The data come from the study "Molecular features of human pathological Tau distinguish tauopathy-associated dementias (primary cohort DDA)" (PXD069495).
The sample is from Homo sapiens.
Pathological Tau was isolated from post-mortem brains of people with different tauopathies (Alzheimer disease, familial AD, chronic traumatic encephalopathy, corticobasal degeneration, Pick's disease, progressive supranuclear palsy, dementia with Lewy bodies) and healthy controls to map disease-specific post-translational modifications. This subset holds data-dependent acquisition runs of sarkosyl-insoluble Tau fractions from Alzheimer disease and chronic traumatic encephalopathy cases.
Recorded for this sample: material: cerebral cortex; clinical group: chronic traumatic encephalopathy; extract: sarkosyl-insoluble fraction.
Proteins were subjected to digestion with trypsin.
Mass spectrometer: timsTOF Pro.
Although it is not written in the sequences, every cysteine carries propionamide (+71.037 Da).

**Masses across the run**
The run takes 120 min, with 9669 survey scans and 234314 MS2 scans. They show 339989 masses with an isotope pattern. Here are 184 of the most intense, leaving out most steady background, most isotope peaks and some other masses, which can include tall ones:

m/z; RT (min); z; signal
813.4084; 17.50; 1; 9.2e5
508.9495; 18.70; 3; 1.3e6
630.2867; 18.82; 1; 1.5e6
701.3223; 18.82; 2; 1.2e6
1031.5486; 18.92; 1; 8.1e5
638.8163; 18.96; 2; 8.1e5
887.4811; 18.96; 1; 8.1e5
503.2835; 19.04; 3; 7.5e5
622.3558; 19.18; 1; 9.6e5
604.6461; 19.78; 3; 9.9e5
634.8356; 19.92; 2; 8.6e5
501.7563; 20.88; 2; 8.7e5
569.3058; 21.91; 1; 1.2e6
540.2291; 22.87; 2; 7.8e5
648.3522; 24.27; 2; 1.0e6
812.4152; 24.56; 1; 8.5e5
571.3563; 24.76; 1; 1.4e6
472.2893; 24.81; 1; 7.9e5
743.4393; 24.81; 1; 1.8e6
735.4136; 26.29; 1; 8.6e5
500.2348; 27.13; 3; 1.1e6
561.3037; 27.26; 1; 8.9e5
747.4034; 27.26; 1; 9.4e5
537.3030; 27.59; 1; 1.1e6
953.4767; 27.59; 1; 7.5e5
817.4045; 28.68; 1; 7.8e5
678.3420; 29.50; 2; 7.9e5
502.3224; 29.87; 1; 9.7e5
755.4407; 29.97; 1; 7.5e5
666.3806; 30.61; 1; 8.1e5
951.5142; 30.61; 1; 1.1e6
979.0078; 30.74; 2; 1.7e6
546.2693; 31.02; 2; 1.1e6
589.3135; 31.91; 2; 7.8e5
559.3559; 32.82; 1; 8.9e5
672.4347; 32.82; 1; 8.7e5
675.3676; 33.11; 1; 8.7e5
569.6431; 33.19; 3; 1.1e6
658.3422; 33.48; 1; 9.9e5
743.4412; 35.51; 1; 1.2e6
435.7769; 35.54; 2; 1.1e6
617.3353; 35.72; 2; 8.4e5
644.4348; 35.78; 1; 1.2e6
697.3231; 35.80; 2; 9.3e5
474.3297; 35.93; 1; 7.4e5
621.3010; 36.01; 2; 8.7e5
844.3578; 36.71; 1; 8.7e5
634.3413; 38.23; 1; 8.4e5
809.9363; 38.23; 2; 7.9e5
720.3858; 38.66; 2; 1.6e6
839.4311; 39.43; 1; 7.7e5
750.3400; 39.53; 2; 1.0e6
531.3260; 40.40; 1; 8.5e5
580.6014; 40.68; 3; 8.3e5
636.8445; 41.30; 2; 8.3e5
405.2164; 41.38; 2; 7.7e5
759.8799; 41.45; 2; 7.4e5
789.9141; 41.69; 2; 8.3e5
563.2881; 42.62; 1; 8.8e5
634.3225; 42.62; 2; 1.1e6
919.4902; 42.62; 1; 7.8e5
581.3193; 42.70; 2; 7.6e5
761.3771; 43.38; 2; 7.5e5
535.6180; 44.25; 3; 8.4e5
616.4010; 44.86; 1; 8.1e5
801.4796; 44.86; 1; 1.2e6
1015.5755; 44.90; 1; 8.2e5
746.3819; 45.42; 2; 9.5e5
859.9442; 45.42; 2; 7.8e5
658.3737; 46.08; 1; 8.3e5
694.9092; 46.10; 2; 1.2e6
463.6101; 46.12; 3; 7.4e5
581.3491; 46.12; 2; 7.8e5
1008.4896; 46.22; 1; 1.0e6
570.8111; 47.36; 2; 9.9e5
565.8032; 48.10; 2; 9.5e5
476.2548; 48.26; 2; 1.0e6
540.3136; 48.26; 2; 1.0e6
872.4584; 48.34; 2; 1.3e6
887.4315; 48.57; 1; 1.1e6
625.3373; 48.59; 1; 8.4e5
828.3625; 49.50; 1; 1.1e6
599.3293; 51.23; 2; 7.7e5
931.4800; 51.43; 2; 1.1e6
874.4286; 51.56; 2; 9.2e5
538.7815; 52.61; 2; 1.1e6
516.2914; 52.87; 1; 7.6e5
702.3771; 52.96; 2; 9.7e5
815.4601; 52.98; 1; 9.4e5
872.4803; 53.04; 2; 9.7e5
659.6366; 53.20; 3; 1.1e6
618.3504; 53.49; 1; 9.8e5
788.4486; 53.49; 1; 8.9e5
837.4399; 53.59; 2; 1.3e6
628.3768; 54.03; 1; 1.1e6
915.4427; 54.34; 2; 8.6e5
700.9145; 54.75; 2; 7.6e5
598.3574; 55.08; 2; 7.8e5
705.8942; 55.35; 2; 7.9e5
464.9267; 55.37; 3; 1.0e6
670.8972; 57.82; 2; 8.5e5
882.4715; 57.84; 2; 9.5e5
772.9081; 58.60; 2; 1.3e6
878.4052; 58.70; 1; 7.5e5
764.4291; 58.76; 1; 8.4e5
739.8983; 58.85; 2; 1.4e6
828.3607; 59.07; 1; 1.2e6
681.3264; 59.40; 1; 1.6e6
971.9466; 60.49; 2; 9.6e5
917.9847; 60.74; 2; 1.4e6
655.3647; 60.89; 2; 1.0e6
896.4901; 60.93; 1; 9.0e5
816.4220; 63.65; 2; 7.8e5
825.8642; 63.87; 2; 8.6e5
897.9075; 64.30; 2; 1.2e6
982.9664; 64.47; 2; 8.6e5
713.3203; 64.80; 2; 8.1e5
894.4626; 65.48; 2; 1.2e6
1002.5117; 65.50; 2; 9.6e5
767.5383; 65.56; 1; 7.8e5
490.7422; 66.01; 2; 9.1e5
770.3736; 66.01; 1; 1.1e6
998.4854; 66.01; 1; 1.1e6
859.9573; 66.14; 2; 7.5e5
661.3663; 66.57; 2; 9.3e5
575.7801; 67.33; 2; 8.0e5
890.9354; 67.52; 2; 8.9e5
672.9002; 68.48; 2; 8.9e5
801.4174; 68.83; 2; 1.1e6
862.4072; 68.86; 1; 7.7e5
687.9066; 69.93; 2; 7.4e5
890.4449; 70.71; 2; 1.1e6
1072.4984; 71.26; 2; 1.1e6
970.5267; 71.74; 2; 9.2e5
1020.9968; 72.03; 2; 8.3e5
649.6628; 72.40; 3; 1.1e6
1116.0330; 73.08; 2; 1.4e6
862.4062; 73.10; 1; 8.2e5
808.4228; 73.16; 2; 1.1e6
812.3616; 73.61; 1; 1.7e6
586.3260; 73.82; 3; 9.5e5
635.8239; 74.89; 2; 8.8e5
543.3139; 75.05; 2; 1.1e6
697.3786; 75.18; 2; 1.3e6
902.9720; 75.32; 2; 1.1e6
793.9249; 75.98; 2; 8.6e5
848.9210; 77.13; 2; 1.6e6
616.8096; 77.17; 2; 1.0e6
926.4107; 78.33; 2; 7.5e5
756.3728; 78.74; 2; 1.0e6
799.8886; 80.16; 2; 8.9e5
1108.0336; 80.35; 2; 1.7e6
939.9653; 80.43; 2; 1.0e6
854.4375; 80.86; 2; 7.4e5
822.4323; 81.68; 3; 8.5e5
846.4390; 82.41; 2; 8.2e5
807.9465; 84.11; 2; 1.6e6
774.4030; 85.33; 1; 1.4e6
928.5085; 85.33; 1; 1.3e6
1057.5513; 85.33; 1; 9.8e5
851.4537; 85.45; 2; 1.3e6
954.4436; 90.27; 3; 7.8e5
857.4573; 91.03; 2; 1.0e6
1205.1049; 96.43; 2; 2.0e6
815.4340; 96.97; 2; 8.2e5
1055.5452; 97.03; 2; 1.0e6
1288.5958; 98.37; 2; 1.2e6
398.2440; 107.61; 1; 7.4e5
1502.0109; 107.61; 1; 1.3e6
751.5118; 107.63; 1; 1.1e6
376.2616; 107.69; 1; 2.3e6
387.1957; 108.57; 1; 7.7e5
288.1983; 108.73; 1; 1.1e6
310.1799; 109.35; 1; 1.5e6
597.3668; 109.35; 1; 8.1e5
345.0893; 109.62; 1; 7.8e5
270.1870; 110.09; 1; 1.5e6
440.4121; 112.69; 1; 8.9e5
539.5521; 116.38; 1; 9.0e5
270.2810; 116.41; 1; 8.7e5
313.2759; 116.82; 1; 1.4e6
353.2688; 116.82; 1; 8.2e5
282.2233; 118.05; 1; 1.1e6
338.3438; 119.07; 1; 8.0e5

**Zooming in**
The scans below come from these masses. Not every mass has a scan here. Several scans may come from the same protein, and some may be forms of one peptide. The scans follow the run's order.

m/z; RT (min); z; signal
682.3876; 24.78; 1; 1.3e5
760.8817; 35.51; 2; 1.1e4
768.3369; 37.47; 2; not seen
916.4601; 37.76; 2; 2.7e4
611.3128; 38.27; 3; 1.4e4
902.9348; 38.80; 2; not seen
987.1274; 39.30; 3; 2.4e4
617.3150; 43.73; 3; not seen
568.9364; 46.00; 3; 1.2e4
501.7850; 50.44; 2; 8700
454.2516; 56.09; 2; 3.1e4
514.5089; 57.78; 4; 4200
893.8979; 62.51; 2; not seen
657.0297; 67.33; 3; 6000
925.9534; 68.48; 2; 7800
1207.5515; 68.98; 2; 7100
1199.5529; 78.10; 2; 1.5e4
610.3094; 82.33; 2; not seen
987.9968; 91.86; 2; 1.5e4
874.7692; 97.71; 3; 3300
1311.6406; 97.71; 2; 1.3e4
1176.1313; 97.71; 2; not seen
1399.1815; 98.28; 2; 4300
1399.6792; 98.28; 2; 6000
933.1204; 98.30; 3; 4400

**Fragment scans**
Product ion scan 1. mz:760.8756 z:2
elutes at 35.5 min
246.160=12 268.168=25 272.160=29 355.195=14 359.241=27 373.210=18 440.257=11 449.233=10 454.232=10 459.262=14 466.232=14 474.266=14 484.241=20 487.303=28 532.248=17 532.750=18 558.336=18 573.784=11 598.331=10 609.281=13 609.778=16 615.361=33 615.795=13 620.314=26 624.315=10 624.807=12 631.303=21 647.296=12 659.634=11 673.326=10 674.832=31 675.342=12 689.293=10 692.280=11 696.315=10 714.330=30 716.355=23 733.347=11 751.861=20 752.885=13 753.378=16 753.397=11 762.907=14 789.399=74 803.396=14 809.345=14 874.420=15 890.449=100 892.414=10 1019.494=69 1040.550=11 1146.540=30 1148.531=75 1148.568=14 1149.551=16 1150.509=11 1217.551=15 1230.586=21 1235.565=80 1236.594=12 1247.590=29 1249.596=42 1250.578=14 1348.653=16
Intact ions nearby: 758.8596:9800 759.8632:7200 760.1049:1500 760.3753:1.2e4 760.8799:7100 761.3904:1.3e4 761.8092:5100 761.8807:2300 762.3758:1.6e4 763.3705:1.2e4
ID: ATLSEETCQQLAR (confidence 0.99)
Peak identities: {"y7": 890.449, "y10": 1235.565, "y9": 1148.531, "y6": 789.399, "y8": 1019.494, "y5": 615.361, "y11++": 674.832, "b7-H2O": 714.330, "y4": 487.303, "y3": 359.241, "b3-H2O": 268.168, "y12-H2O++": 716.355, "b6": 631.303, "b5-H2O": 484.241, "precursor-H2O++": 751.861, "b4": 373.210, "y10-NH3++": 609.778, "y11": 1348.653, "y10-H2O": 1217.551, "b4-H2O": 355.195, "y10-H2O++": 609.281, "y2": 246.160, "y5-NH3": 598.331}

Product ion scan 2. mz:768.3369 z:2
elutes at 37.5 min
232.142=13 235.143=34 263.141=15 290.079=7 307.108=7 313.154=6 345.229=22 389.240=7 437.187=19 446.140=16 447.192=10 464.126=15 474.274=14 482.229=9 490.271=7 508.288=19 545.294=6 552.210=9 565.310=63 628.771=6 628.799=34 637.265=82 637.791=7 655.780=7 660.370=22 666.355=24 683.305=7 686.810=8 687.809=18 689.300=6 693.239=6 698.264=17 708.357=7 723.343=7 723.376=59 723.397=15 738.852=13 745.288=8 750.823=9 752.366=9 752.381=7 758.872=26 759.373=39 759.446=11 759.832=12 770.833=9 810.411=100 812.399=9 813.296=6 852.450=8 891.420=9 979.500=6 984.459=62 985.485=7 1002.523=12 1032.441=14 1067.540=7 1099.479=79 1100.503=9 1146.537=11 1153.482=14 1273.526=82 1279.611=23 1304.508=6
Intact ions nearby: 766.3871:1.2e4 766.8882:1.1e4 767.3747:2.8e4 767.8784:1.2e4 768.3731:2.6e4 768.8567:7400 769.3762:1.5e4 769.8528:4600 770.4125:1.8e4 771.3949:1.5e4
ID: YVCDCSGTGYLGR (confidence 0.99)
Peak identities: {"y8": 810.411, "y11": 1273.526, "y11++": 637.265, "y10": 1099.479, "y5": 565.310, "y9": 984.459, "y7": 723.376, "a2": 235.143, "y6": 666.355, "y3": 345.229, "b3": 437.187, "y4": 508.288, "b2": 263.141, "int CDC": 464.126, "y2": 232.142, "precursor-NH3++": 759.832, "b4": 552.210, "y12++": 686.810, "int CD": 290.079, "b6": 813.296, "b11": 1304.508}

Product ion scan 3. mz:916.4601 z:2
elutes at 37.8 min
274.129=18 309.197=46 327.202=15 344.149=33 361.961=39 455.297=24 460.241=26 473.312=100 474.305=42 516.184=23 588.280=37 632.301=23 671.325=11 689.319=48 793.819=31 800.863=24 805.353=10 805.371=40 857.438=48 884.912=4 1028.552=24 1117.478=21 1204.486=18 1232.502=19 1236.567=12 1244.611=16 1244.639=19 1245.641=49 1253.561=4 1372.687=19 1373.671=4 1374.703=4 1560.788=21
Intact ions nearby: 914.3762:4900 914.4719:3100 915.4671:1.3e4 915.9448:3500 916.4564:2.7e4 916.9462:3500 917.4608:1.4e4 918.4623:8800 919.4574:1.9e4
ID: CVSVQTDPTDEIPTKK (confidence 0.90)
Peak identities: {"y4": 473.312, "b6": 689.319, "b5": 588.280, "y4-H2O": 455.297, "y9": 1028.552, "b10": 1117.478, "y11": 1244.639, "y12": 1372.687, "int PTK": 327.202, "b6-H2O": 671.325}

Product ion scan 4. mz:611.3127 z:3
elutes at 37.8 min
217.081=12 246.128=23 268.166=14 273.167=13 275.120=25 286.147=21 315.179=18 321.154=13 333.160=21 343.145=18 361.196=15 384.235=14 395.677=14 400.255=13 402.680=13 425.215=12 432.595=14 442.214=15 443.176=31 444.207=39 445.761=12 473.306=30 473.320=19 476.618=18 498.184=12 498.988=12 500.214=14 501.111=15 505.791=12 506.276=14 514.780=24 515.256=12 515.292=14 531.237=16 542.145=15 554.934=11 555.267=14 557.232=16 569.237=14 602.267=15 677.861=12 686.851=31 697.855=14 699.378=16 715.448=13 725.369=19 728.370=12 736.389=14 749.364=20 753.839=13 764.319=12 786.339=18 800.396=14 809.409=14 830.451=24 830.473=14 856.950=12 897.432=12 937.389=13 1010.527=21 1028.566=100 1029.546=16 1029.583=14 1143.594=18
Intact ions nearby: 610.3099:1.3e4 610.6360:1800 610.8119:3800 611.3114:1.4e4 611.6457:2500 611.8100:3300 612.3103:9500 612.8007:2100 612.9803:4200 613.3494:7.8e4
ID: CVSVQTDPTDEIPTKK (confidence 0.90)
Peak identities: {"y9": 1028.566, "int VQTD": 444.207, "int PTDE": 443.176, "y12++": 686.851, "y4": 473.306, "y9++": 514.780, "y7": 830.451, "a2": 246.128, "a3": 333.160, "y10": 1143.594, "b3-H2O": 343.145, "b7-H2O": 786.339, "b4-H2O": 442.214, "y9-NH3++": 506.276, "y13++": 736.389, "y6": 715.448}

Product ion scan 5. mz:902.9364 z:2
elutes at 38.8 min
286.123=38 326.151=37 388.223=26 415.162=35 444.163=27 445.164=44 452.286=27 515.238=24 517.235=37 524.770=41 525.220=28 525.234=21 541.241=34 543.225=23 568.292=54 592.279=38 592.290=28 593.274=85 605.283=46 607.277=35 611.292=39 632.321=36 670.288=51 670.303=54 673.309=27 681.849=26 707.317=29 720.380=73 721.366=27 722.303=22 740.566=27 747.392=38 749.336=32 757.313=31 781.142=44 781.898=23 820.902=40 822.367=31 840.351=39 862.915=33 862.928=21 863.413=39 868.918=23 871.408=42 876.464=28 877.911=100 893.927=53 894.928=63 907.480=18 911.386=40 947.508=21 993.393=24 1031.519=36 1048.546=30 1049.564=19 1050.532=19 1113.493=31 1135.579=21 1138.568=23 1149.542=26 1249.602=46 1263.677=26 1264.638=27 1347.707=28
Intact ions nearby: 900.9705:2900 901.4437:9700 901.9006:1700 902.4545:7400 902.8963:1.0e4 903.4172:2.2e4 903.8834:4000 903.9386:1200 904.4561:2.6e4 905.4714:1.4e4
ID: (pyro)-QMAEVQSTAGVKPSCSK (confidence 0.99)
Peak identities: {"y6": 720.380, "y11++": 568.292, "precursor-H2O++": 893.927, "b6": 670.288, "y10++": 524.770, "b9-H2O": 911.386, "b8-H2O": 840.351, "a3": 286.123, "y5": 592.279, "y12++": 632.321, "y10-NH3": 1031.519, "b7": 757.313, "y10": 1048.546, "y8": 876.464, "y13++": 681.849, "y15++": 781.898, "y11": 1135.579, "y9": 947.508}

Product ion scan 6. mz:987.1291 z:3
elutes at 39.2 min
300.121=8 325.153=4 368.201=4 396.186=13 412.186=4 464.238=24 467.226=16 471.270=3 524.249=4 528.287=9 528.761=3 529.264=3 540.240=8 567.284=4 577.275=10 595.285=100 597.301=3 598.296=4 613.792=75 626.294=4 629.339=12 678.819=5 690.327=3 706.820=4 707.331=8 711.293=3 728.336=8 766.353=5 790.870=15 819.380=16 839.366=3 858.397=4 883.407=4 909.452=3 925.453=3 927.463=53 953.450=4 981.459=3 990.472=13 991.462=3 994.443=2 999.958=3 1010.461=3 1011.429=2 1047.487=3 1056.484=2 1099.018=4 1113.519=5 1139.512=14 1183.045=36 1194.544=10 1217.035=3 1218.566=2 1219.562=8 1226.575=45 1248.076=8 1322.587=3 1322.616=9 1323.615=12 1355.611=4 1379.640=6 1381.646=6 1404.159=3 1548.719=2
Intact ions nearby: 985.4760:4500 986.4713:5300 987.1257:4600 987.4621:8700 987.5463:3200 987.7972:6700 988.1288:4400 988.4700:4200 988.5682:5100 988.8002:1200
ID: not identified

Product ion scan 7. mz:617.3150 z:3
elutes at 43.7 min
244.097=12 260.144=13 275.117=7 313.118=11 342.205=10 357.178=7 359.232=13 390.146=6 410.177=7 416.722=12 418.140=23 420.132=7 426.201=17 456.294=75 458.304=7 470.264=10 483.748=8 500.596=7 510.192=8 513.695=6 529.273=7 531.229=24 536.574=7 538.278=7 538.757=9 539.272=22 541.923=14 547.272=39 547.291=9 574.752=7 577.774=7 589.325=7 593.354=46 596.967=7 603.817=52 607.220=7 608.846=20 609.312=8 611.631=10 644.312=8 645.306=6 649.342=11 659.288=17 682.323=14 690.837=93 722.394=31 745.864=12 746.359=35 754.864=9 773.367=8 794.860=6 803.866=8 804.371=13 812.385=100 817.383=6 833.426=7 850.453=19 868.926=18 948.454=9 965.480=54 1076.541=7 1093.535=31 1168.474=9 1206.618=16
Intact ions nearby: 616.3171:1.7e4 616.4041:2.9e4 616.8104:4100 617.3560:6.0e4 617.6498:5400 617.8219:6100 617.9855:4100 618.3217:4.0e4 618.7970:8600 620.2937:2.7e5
ID: LLDQCIQDQEHPAIR (confidence 0.99)
Peak identities: {"y13++": 812.385, "y11++": 690.837, "y4": 456.294, "y8": 965.480, "y10++": 603.817, "y5": 593.354, "y9++": 547.272, "b12++": 746.359, "y9": 1093.535, "y6": 722.394, "int DQC": 418.140, "y7": 850.453, "y14++": 868.926, "y10": 1206.618, "y13+++": 541.923, "y11-NH3++": 682.323, "y13-NH3++ iso1": 804.371, "y7-H2O++": 416.722, "y12-H2O++": 745.864, "b3": 342.205, "precursor-NH3+++": 611.631, "b4": 470.264, "y9-NH3++": 538.757, "y12++": 754.864, "y8-NH3": 948.454, "b13-NH3++": 773.367, "b5": 644.312, "int DQEH": 510.192, "y13-NH3++": 803.866, "y9-H2O++": 538.278, "int LDQ": 357.178, "y7-NH3": 833.426}

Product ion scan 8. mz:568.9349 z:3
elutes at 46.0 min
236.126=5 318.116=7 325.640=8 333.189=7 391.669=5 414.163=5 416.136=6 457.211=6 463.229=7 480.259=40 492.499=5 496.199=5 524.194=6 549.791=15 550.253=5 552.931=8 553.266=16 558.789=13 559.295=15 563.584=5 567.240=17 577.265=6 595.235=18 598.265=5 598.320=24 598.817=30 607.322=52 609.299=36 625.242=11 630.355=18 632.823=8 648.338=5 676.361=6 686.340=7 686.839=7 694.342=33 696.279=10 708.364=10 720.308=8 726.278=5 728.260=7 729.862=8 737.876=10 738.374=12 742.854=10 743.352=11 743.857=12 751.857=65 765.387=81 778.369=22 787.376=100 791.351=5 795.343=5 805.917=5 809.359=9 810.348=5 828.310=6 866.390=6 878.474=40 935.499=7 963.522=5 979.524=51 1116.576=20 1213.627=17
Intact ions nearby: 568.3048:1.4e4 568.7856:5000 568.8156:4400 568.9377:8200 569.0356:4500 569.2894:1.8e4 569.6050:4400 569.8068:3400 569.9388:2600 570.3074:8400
ID: MADCPHTIGVEFGTR (confidence 0.99)
Peak identities: {"y14++": 787.376, "y7": 765.387, "y13++": 751.857, "y11++": 607.322, "y9": 979.524, "y8": 878.474, "y4": 480.259, "y5": 609.299, "y12++": 694.342, "y11-NH3++": 598.817, "y11-H2O++": 598.320, "y14-H2O++": 778.369, "y10": 1116.576, "y11": 1213.627, "y10-H2O++": 549.791, "y10++ iso1": 559.295, "y10++": 558.789, "y13-NH3++ iso1": 743.857, "y13-NH3++": 743.352, "y13-H2O++": 742.854, "y6": 708.364, "y3": 333.189, "y4-NH3": 463.229, "b3": 318.116, "int DCPH": 524.194, "b6": 726.278, "b7++": 414.163}

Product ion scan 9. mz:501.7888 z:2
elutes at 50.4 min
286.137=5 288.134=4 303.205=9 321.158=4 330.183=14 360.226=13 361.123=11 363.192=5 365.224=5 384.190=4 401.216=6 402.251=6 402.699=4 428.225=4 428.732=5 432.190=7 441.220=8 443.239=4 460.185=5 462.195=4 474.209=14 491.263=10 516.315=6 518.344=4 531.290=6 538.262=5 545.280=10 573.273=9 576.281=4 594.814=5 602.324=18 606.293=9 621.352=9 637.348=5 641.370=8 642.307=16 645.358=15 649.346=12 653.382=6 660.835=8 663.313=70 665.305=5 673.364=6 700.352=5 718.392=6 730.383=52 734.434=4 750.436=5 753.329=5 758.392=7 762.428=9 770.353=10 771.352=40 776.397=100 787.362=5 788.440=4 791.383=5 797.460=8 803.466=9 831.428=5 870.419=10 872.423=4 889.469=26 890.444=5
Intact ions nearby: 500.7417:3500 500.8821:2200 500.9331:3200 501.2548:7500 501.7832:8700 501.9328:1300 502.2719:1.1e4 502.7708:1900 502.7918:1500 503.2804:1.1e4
ID: IIIGDMGVGK (confidence 0.99)
Peak identities: {"y8": 776.397, "y7": 663.313, "y9": 889.469, "y4": 360.226, "y5": 491.263, "y6": 606.293, "y3": 303.205, "y8-H2O": 758.392, "int IGD": 286.137}

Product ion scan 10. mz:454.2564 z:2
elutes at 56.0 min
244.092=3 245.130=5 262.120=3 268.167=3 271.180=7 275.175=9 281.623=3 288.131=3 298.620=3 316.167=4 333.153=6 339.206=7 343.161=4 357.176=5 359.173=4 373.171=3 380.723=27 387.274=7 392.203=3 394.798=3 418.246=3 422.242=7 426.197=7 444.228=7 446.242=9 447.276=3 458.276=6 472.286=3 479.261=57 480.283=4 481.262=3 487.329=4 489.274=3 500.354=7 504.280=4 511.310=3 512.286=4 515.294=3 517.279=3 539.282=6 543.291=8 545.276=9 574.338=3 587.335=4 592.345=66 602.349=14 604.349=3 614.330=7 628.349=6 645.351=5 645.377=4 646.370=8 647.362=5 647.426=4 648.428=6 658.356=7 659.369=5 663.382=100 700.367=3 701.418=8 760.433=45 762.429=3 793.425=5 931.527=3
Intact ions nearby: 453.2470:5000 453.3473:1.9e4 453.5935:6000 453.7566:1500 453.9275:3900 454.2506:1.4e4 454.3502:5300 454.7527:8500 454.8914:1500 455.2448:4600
ID: FPALGFGAK (confidence 0.99)
Peak identities: {"y7": 663.382, "y6": 592.345, "y5": 479.261, "y8": 760.433, "y8++": 380.723, "y3": 275.175, "int PALGFG": 543.291, "y4": 422.242, "int PALG": 339.206, "b2": 245.130, "b3": 316.167, "int GFG": 262.120}

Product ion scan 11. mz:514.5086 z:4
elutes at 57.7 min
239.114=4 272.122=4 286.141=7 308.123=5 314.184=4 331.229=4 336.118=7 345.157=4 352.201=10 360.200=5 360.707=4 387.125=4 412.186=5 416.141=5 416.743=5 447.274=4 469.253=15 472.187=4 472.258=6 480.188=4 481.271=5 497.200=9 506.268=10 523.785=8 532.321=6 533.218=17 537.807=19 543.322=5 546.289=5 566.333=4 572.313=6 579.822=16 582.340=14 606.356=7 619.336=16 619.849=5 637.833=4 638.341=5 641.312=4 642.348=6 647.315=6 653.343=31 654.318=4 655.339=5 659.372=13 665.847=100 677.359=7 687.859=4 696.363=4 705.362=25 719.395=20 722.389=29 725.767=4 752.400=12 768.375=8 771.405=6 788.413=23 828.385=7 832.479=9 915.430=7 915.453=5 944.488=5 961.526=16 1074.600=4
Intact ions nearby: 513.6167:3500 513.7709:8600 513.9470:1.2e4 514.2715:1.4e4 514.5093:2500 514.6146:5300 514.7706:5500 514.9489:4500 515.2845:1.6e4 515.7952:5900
ID: VDSSSGLGDYLELHIHQGK (confidence 0.99)
Peak identities: {"y12++": 705.362, "y6": 719.395, "y9++": 537.807, "b6": 533.218, "y10++": 619.336, "y8": 961.526, "y4": 469.253, "y5": 582.340, "y7": 832.479, "int GDY": 336.118, "int LGD": 286.141, "y8-H2O++": 472.258, "y8-NH3": 944.488, "y8++": 481.271, "y6++": 360.200, "y7++": 416.743, "y9": 1074.600, "y12-H2O++": 696.363, "y3-H2O": 314.184}
Likely also present: THLPGFVEQAEALK/3 at m/z 513.94, with b2 239.114, b3 352.201, b5 506.268, b6 653.343, y6 659.372, y7 788.413

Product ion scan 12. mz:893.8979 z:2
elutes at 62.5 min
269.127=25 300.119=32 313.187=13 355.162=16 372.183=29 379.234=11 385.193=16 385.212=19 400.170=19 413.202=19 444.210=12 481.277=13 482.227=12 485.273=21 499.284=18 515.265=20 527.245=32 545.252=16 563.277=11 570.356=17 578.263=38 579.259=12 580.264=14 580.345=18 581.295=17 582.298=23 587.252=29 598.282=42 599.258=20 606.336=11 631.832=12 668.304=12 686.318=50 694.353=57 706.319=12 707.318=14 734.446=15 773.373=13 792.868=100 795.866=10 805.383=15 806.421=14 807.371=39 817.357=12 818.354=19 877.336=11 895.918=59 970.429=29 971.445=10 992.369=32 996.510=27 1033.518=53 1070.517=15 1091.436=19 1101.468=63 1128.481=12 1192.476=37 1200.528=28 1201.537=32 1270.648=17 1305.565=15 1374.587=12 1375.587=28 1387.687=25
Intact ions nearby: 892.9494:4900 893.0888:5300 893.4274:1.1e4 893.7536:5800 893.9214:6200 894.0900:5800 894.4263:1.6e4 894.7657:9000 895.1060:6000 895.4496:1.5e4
ID: SDPLCVMYTQGMENK (confidence 0.99)
Peak identities: {"y13++": 792.868, "y9": 1101.468, "b6": 686.318, "y7": 807.371, "y5": 578.263, "y10 iso1": 1201.537, "b3": 300.119, "y3-H2O": 372.183, "y8": 970.429, "b5": 587.252, "y10": 1200.528, "b4": 413.202, "int PLC": 385.193, "b6-H2O": 668.304, "y11": 1374.587, "b7": 817.357, "y6": 706.319}

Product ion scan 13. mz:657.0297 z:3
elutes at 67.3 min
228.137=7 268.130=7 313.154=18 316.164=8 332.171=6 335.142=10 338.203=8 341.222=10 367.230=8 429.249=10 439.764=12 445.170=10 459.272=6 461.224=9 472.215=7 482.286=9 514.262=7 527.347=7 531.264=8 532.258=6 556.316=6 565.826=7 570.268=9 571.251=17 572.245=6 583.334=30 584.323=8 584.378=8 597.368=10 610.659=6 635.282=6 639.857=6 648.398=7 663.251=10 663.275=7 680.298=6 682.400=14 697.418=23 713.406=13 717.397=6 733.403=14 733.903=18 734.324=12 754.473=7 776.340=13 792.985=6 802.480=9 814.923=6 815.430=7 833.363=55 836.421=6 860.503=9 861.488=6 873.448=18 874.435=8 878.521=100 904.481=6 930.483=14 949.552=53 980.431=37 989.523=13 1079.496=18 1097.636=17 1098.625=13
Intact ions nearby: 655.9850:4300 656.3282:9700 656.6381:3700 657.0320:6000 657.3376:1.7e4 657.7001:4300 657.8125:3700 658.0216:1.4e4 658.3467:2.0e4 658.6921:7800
ID: VQLYGPTNFAPVVTHVAR (confidence 0.99)
Peak identities: {"y8": 878.521, "y9": 949.552, "y5": 583.334, "y14++ iso1": 733.903, "int PTN": 313.154, "b8": 873.448, "y14++": 733.403, "y6": 682.400, "y8++": 439.764, "b3": 341.222, "y8-H2O": 860.503, "y4": 482.286, "int FAP": 316.164, "b2": 228.137, "y15++ iso1": 815.430, "y8-NH3": 861.488, "y15++": 814.923}

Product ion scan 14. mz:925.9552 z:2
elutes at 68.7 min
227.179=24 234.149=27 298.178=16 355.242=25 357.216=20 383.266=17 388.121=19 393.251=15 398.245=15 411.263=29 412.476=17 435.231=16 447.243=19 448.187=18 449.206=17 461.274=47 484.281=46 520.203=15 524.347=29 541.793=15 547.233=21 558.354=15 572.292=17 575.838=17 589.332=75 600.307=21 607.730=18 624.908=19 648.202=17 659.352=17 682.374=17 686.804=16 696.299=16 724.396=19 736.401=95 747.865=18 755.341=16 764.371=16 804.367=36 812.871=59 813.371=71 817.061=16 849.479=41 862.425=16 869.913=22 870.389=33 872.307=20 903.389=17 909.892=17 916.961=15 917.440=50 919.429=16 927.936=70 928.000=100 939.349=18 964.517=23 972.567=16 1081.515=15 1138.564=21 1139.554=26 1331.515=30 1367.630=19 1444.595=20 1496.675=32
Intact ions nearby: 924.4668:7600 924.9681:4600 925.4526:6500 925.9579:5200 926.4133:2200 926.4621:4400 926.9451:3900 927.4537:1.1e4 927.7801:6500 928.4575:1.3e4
ID: LLQEDNCDIFQNLSK (confidence 0.99)
Peak identities: {"y6": 736.401, "y5": 589.332, "y13++ iso1": 813.371, "y13++": 812.871, "precursor-NH3++": 917.440, "y4": 461.274, "b4": 484.281, "y7": 849.479, "y13-NH3++": 804.367, "y12": 1496.675, "y2": 234.149, "b2": 227.179, "y8": 964.517, "y9": 1138.564, "y11": 1367.630, "precursor-H2O++": 916.961}

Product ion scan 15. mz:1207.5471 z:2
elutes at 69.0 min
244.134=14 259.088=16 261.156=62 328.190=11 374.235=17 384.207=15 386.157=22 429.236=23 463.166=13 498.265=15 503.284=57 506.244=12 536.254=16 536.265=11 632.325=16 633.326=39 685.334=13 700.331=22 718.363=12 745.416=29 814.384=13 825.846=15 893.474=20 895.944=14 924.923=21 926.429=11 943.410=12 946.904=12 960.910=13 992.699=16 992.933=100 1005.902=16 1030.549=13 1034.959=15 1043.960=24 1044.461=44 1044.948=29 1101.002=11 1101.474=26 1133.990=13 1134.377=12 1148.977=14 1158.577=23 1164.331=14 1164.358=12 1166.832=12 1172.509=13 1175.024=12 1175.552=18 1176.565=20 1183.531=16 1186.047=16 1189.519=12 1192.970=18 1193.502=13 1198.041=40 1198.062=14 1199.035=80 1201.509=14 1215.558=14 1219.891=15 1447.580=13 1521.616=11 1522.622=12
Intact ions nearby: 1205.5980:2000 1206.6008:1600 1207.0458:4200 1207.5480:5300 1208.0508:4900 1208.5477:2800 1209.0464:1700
ID: IVDTPCNEM(ox)NTDTFLEEINK via the M+1 peak (confidence 0.60); or IVDTPCNEM(ox)N(deam)TDTFLEEINK (confidence 0.15); or something else (confidence 0.25)
Peak identities for the leading candidate: {"y16++": 992.933, "y2": 261.156, "y4": 503.284, "precursor-H2O++": 1198.041, "y5 iso1": 633.326, "y6": 745.416, "b4": 429.236, "b6": 700.331, "y3": 374.235, "y5": 632.325, "y17-NH3++": 1034.959, "b7": 814.384, "b8": 943.410, "b13 iso1": 1522.622, "b3": 328.190, "b13": 1521.616}

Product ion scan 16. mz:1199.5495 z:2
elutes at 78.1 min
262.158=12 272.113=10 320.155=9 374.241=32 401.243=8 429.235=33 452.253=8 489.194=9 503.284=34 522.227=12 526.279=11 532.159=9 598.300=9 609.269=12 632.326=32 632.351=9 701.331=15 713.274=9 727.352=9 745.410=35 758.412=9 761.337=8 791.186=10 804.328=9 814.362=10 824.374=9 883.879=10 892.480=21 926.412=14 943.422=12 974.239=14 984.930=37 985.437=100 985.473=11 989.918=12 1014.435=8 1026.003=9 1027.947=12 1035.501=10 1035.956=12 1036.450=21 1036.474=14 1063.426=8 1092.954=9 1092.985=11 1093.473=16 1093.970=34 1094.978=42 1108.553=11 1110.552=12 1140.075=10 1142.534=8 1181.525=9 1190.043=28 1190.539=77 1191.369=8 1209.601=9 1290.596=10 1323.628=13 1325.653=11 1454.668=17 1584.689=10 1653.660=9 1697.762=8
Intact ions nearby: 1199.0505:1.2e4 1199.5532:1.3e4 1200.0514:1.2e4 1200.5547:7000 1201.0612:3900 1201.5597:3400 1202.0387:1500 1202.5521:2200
ID: IVDTPCNEMNTDTFLEEINK via the M+1 peak (confidence 0.75); or IVDTPCN(deam)EMNTDTFLEEINK (confidence 0.05); or something else (confidence 0.20)
Peak identities for the leading candidate: {"y16++ iso1": 985.437, "precursor-NH3++": 1190.539, "y16++": 984.930, "y6": 745.410, "y4": 503.284, "b4": 429.235, "y3": 374.241, "y5": 632.326, "precursor-H2O++": 1190.043, "y7": 892.480, "y12": 1454.668, "y11": 1323.628, "b8": 943.422, "y9": 1108.553, "b5": 526.279, "y18++": 1092.985, "y10": 1209.601, "y14": 1697.762, "a4": 401.243}

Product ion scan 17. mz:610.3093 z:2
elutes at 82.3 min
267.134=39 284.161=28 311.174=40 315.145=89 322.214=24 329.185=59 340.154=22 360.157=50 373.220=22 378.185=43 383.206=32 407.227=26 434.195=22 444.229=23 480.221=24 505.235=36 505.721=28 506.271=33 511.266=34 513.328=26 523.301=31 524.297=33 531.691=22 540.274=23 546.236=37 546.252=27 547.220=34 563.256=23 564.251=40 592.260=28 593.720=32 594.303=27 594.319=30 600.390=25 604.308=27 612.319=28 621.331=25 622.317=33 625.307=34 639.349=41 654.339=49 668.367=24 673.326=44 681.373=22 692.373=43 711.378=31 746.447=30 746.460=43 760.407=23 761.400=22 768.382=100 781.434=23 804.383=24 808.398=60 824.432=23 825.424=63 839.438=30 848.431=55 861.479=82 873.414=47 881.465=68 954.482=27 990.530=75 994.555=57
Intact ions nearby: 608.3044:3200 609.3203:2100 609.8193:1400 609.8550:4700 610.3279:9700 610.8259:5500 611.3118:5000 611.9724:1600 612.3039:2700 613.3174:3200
ID: NTLNPVWQTF (confidence 0.99)
Peak identities: {"b7": 825.424, "b7-NH3": 808.398, "b3": 329.185, "y7-H2O": 873.414, "b6": 639.349, "b3-H2O": 311.174, "y4-NH3": 564.251, "y2": 267.134, "int PVWQ": 511.266, "b6-NH3": 622.317, "int PVW": 383.206, "b6-H2O": 621.331, "y4-H2O": 563.256, "b5": 540.274}

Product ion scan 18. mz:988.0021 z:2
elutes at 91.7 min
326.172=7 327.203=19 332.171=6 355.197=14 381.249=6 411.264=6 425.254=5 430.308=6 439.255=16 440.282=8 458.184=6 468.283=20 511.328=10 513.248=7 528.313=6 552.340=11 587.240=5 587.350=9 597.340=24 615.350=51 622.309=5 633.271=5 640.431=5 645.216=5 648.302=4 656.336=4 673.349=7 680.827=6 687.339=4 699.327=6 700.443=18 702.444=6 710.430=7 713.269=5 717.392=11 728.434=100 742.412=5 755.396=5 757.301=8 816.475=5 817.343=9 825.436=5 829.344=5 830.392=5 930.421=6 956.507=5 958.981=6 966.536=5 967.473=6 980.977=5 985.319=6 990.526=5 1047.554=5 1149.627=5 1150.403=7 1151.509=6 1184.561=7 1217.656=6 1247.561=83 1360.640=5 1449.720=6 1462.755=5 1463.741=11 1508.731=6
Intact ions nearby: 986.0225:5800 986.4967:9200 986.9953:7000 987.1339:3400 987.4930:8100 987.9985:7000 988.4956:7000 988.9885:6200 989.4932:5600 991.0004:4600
ID: LPDLISDALFCNGQIER (confidence 0.70); or something else (confidence 0.30)
Peak identities: {"b4": 439.255, "b5": 552.340, "b3": 326.172, "b8": 825.436}

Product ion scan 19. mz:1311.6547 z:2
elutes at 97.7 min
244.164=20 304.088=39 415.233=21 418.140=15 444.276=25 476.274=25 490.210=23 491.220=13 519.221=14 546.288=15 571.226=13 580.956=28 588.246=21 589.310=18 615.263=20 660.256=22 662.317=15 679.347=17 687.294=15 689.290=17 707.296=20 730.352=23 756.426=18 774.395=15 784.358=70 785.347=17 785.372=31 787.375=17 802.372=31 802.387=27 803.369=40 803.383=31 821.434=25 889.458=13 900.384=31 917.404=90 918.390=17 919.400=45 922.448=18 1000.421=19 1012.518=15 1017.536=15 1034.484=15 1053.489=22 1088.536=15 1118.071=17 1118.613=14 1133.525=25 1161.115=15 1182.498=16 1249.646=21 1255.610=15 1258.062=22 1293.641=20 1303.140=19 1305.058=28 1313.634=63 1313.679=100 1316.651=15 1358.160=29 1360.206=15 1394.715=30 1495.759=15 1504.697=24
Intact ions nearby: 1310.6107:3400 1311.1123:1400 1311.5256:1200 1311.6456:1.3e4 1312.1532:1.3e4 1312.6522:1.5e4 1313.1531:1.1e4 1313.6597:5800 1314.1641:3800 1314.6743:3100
ID: CENVATLDPITFETPESFISLPK (confidence 0.90)
Peak identities: {"b8": 917.404, "b7-H2O": 784.358, "b7": 802.372, "b8-NH3": 900.384, "y12": 1394.715, "y4": 444.276, "b13": 1504.697, "b5": 588.246, "y2": 244.164, "precursor-NH3++": 1303.140, "b6": 689.290, "b7-NH3": 785.347, "b3": 418.140, "y13": 1495.759, "y10": 1118.613, "b5-NH3": 571.226}

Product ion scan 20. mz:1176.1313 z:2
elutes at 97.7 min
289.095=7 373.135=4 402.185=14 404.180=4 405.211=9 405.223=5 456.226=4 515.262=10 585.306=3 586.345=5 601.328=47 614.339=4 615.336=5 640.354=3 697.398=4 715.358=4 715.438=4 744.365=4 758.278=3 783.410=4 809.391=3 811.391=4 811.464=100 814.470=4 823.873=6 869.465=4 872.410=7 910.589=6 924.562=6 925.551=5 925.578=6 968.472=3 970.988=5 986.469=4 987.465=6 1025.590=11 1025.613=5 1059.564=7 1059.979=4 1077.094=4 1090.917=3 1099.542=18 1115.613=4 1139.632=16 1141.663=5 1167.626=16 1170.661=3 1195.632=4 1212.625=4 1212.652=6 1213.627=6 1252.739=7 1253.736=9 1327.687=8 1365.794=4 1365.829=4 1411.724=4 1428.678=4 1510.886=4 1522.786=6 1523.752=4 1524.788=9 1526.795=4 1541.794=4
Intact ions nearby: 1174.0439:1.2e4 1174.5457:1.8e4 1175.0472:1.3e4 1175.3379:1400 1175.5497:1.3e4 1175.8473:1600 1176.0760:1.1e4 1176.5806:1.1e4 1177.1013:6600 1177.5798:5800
ID: NCLIVEENLLNTLPLPVTER (confidence 0.99)
Peak identities: {"y7": 811.464, "y5": 601.328, "b9": 1099.542, "y10": 1139.632, "precursor-NH3++": 1167.626, "b3": 402.185, "y9": 1025.590, "b4": 515.262, "y3": 405.211, "y11 iso1": 1253.736, "b2": 289.095, "y11": 1252.739, "b7": 872.410, "b13-H2O": 1522.786, "y8": 924.562, "b8 iso1": 987.465, "b8": 986.469, "int EEN": 373.135, "b5": 614.339, "b13-NH3": 1523.752, "y15++": 869.465, "y12": 1365.794, "y6-NH3": 697.398, "b10": 1212.625}

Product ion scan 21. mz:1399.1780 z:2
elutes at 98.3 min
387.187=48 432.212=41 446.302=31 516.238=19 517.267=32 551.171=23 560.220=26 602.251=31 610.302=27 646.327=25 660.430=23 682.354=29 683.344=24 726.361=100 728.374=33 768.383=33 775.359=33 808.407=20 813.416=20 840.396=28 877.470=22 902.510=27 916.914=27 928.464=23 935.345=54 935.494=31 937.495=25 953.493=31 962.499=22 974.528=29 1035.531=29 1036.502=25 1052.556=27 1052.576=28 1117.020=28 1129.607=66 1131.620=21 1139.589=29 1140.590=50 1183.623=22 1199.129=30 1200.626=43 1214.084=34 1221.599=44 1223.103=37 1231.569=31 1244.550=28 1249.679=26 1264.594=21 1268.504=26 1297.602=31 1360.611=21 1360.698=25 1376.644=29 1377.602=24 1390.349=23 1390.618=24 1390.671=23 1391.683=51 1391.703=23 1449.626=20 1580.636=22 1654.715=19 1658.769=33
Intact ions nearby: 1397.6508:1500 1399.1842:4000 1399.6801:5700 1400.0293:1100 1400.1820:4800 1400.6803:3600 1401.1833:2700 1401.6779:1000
ID: ASEDPLLNLVSPLGCEVDVEEGDLGR (confidence 0.90)
Peak identities: {"b7": 726.361, "y21-H2O++": 1140.590, "y15": 1658.769, "y7": 775.359, "y5": 517.267, "b9": 953.493, "b9-H2O": 935.494, "b11": 1139.589, "b10-NH3": 1035.531, "b8": 840.396, "b10": 1052.556, "y6": 646.327, "y19++": 1036.502, "precursor-NH3++": 1390.671}

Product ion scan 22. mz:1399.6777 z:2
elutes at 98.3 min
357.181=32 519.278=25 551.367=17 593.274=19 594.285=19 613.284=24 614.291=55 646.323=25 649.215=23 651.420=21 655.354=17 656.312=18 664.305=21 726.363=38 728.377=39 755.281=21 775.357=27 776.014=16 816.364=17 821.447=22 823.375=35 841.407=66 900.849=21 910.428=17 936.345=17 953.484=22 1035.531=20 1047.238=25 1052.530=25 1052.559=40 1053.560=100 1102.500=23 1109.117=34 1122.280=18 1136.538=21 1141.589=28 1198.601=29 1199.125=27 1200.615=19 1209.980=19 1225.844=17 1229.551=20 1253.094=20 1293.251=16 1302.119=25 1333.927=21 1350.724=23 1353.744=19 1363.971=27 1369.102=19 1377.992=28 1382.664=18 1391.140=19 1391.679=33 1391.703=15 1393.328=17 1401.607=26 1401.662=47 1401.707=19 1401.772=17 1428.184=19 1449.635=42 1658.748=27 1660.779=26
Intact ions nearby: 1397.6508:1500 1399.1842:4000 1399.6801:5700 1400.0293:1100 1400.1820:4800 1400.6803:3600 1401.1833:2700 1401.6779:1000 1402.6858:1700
ID: ASEDPLLN(deam)LVSPLGCEVDVEEGDLGR (confidence 0.25); or something else (confidence 0.75)
Peak identities: {"b10": 1053.560, "b8": 841.407, "b7": 726.363, "b8-H2O": 823.375, "y22++": 1198.601, "y7": 775.357, "y15": 1658.748, "y6": 646.323, "b6": 613.284, "b13": 1350.724, "b10-H2O": 1035.531, "precursor-NH3++": 1391.140}

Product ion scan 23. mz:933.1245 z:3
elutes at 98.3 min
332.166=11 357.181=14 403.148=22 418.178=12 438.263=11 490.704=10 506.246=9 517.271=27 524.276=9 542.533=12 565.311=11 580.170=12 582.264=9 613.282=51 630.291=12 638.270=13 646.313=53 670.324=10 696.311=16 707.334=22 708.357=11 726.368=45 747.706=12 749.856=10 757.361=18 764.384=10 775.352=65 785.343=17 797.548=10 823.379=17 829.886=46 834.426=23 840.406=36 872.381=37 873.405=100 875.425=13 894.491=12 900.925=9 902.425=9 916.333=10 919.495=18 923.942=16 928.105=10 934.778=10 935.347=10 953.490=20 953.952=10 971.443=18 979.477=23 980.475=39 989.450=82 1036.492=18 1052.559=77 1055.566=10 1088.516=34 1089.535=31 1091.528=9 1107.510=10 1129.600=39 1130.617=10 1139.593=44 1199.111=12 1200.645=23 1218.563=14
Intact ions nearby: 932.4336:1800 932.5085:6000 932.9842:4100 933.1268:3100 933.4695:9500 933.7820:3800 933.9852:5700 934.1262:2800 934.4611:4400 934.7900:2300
Same neutral mass as scan 21, at another charge and at about the same time. The peaks in common include that scan's b8, b9, b10, b11, y5, y6, y7 and y19++.
ID: ASEDPLLNLVSPLGCEVDVEEGDLGR (confidence 0.99)
Peak identities: {"y16++": 873.405, "y9": 989.450, "b10": 1052.559, "y7": 775.352, "y6": 646.313, "b6": 613.282, "y15++": 829.886, "b7": 726.368, "b11": 1139.593, "b8": 840.406, "y10": 1088.516, "y5": 517.271, "y18++": 979.477, "b4": 403.148, "b9": 953.490, "y9-H2O": 971.443, "y19++": 1036.492, "b8-NH3": 823.379, "y12++": 696.311, "b7-H2O": 708.357, "int PLGCEV": 670.324}

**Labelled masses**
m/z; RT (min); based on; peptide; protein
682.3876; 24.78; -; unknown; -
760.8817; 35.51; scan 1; ATLSEETCQQLAR; PDE4A
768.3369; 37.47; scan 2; YVCDCSGTGYLGR; NRXN1
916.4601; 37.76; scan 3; CVSVQTDPTDEIPTKK; SON
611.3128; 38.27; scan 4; CVSVQTDPTDEIPTKK; SON
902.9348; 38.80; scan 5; (pyro)-QMAEVQSTAGVKPSCSK; NRXN1
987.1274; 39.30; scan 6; unknown; -
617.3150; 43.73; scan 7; LLDQCIQDQEHPAIR; RANBP6
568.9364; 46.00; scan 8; MADCPHTIGVEFGTR; RAB14
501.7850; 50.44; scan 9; IIIGDMGVGK; RAB14
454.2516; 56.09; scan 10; FPALGFGAK; CPNE5 (or a close relative)
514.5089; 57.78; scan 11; VDSSSGLGDYLELHIHQGK; NRXN1
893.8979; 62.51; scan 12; SDPLCVMYTQGMENK; CPNE5
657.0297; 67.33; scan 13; VQLYGPTNFAPVVTHVAR; CPNE5
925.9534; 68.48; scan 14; LLQEDNCDIFQNLSK; PDE4A
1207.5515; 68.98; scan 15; IVDTPCNEM(ox)NTDTFLEEINK via the M+1 peak (uncertain); NPEPL1, if the peptide is right
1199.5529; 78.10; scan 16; IVDTPCNEMNTDTFLEEINK via the M+1 peak (uncertain); NPEPL1
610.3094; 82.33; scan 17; NTLNPVWQTF; CPNE5
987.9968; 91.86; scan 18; LPDLISDALFCNGQIER (uncertain); NRXN1, if the peptide is right
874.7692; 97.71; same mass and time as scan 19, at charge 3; CENVATLDPITFETPESFISLPK; NRXN1
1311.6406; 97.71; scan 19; CENVATLDPITFETPESFISLPK; NRXN1
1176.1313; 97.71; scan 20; NCLIVEENLLNTLPLPVTER; LRRC8B
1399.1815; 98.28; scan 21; ASEDPLLNLVSPLGCEVDVEEGDLGR; NPEPL1
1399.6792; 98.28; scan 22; ASEDPLLN(deam)LVSPLGCEVDVEEGDLGR (only a guess); NPEPL1, if the peptide is right
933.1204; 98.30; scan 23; ASEDPLLNLVSPLGCEVDVEEGDLGR; NPEPL1

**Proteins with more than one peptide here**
- Scans 1 and 14: 2 peptides of 3',5'-cyclic-AMP phosphodiesterase 4A (PDE4A, P27815). These scans cover residues 220-232 and 513-527 of its 886 residues.
- Scans 2, 5, 11 and 19: 4 peptides of Neurexin-1 (NRXN1, Q9ULB1). These scans cover residues 473-495, 658-674, 698-710 and 1168-1186 of its 1477 residues. Scan 18 may belong here too.
- Scans 8 and 9: 2 peptides of Ras-related protein Rab-14 (RAB14, P61106). These scans cover residues 15-24 and 37-51 of its 215 residues.
- Scans 10, 12, 13 and 17: 4 peptides of Copine-5 (CPNE5, Q9HCH3). These scans cover residues 43-57, 223-232, 379-387 and 426-443 of its 593 residues. 1 of the peptides could also come from a close relative.
- Scans 16, 21 and 23: 2 peptides of Probable aminopeptidase NPEPL1 (NPEPL1, Q8NDH3). These scans cover residues 184-203 and 490-515 of its 523 residues. Scans 15 and 22 may belong here too.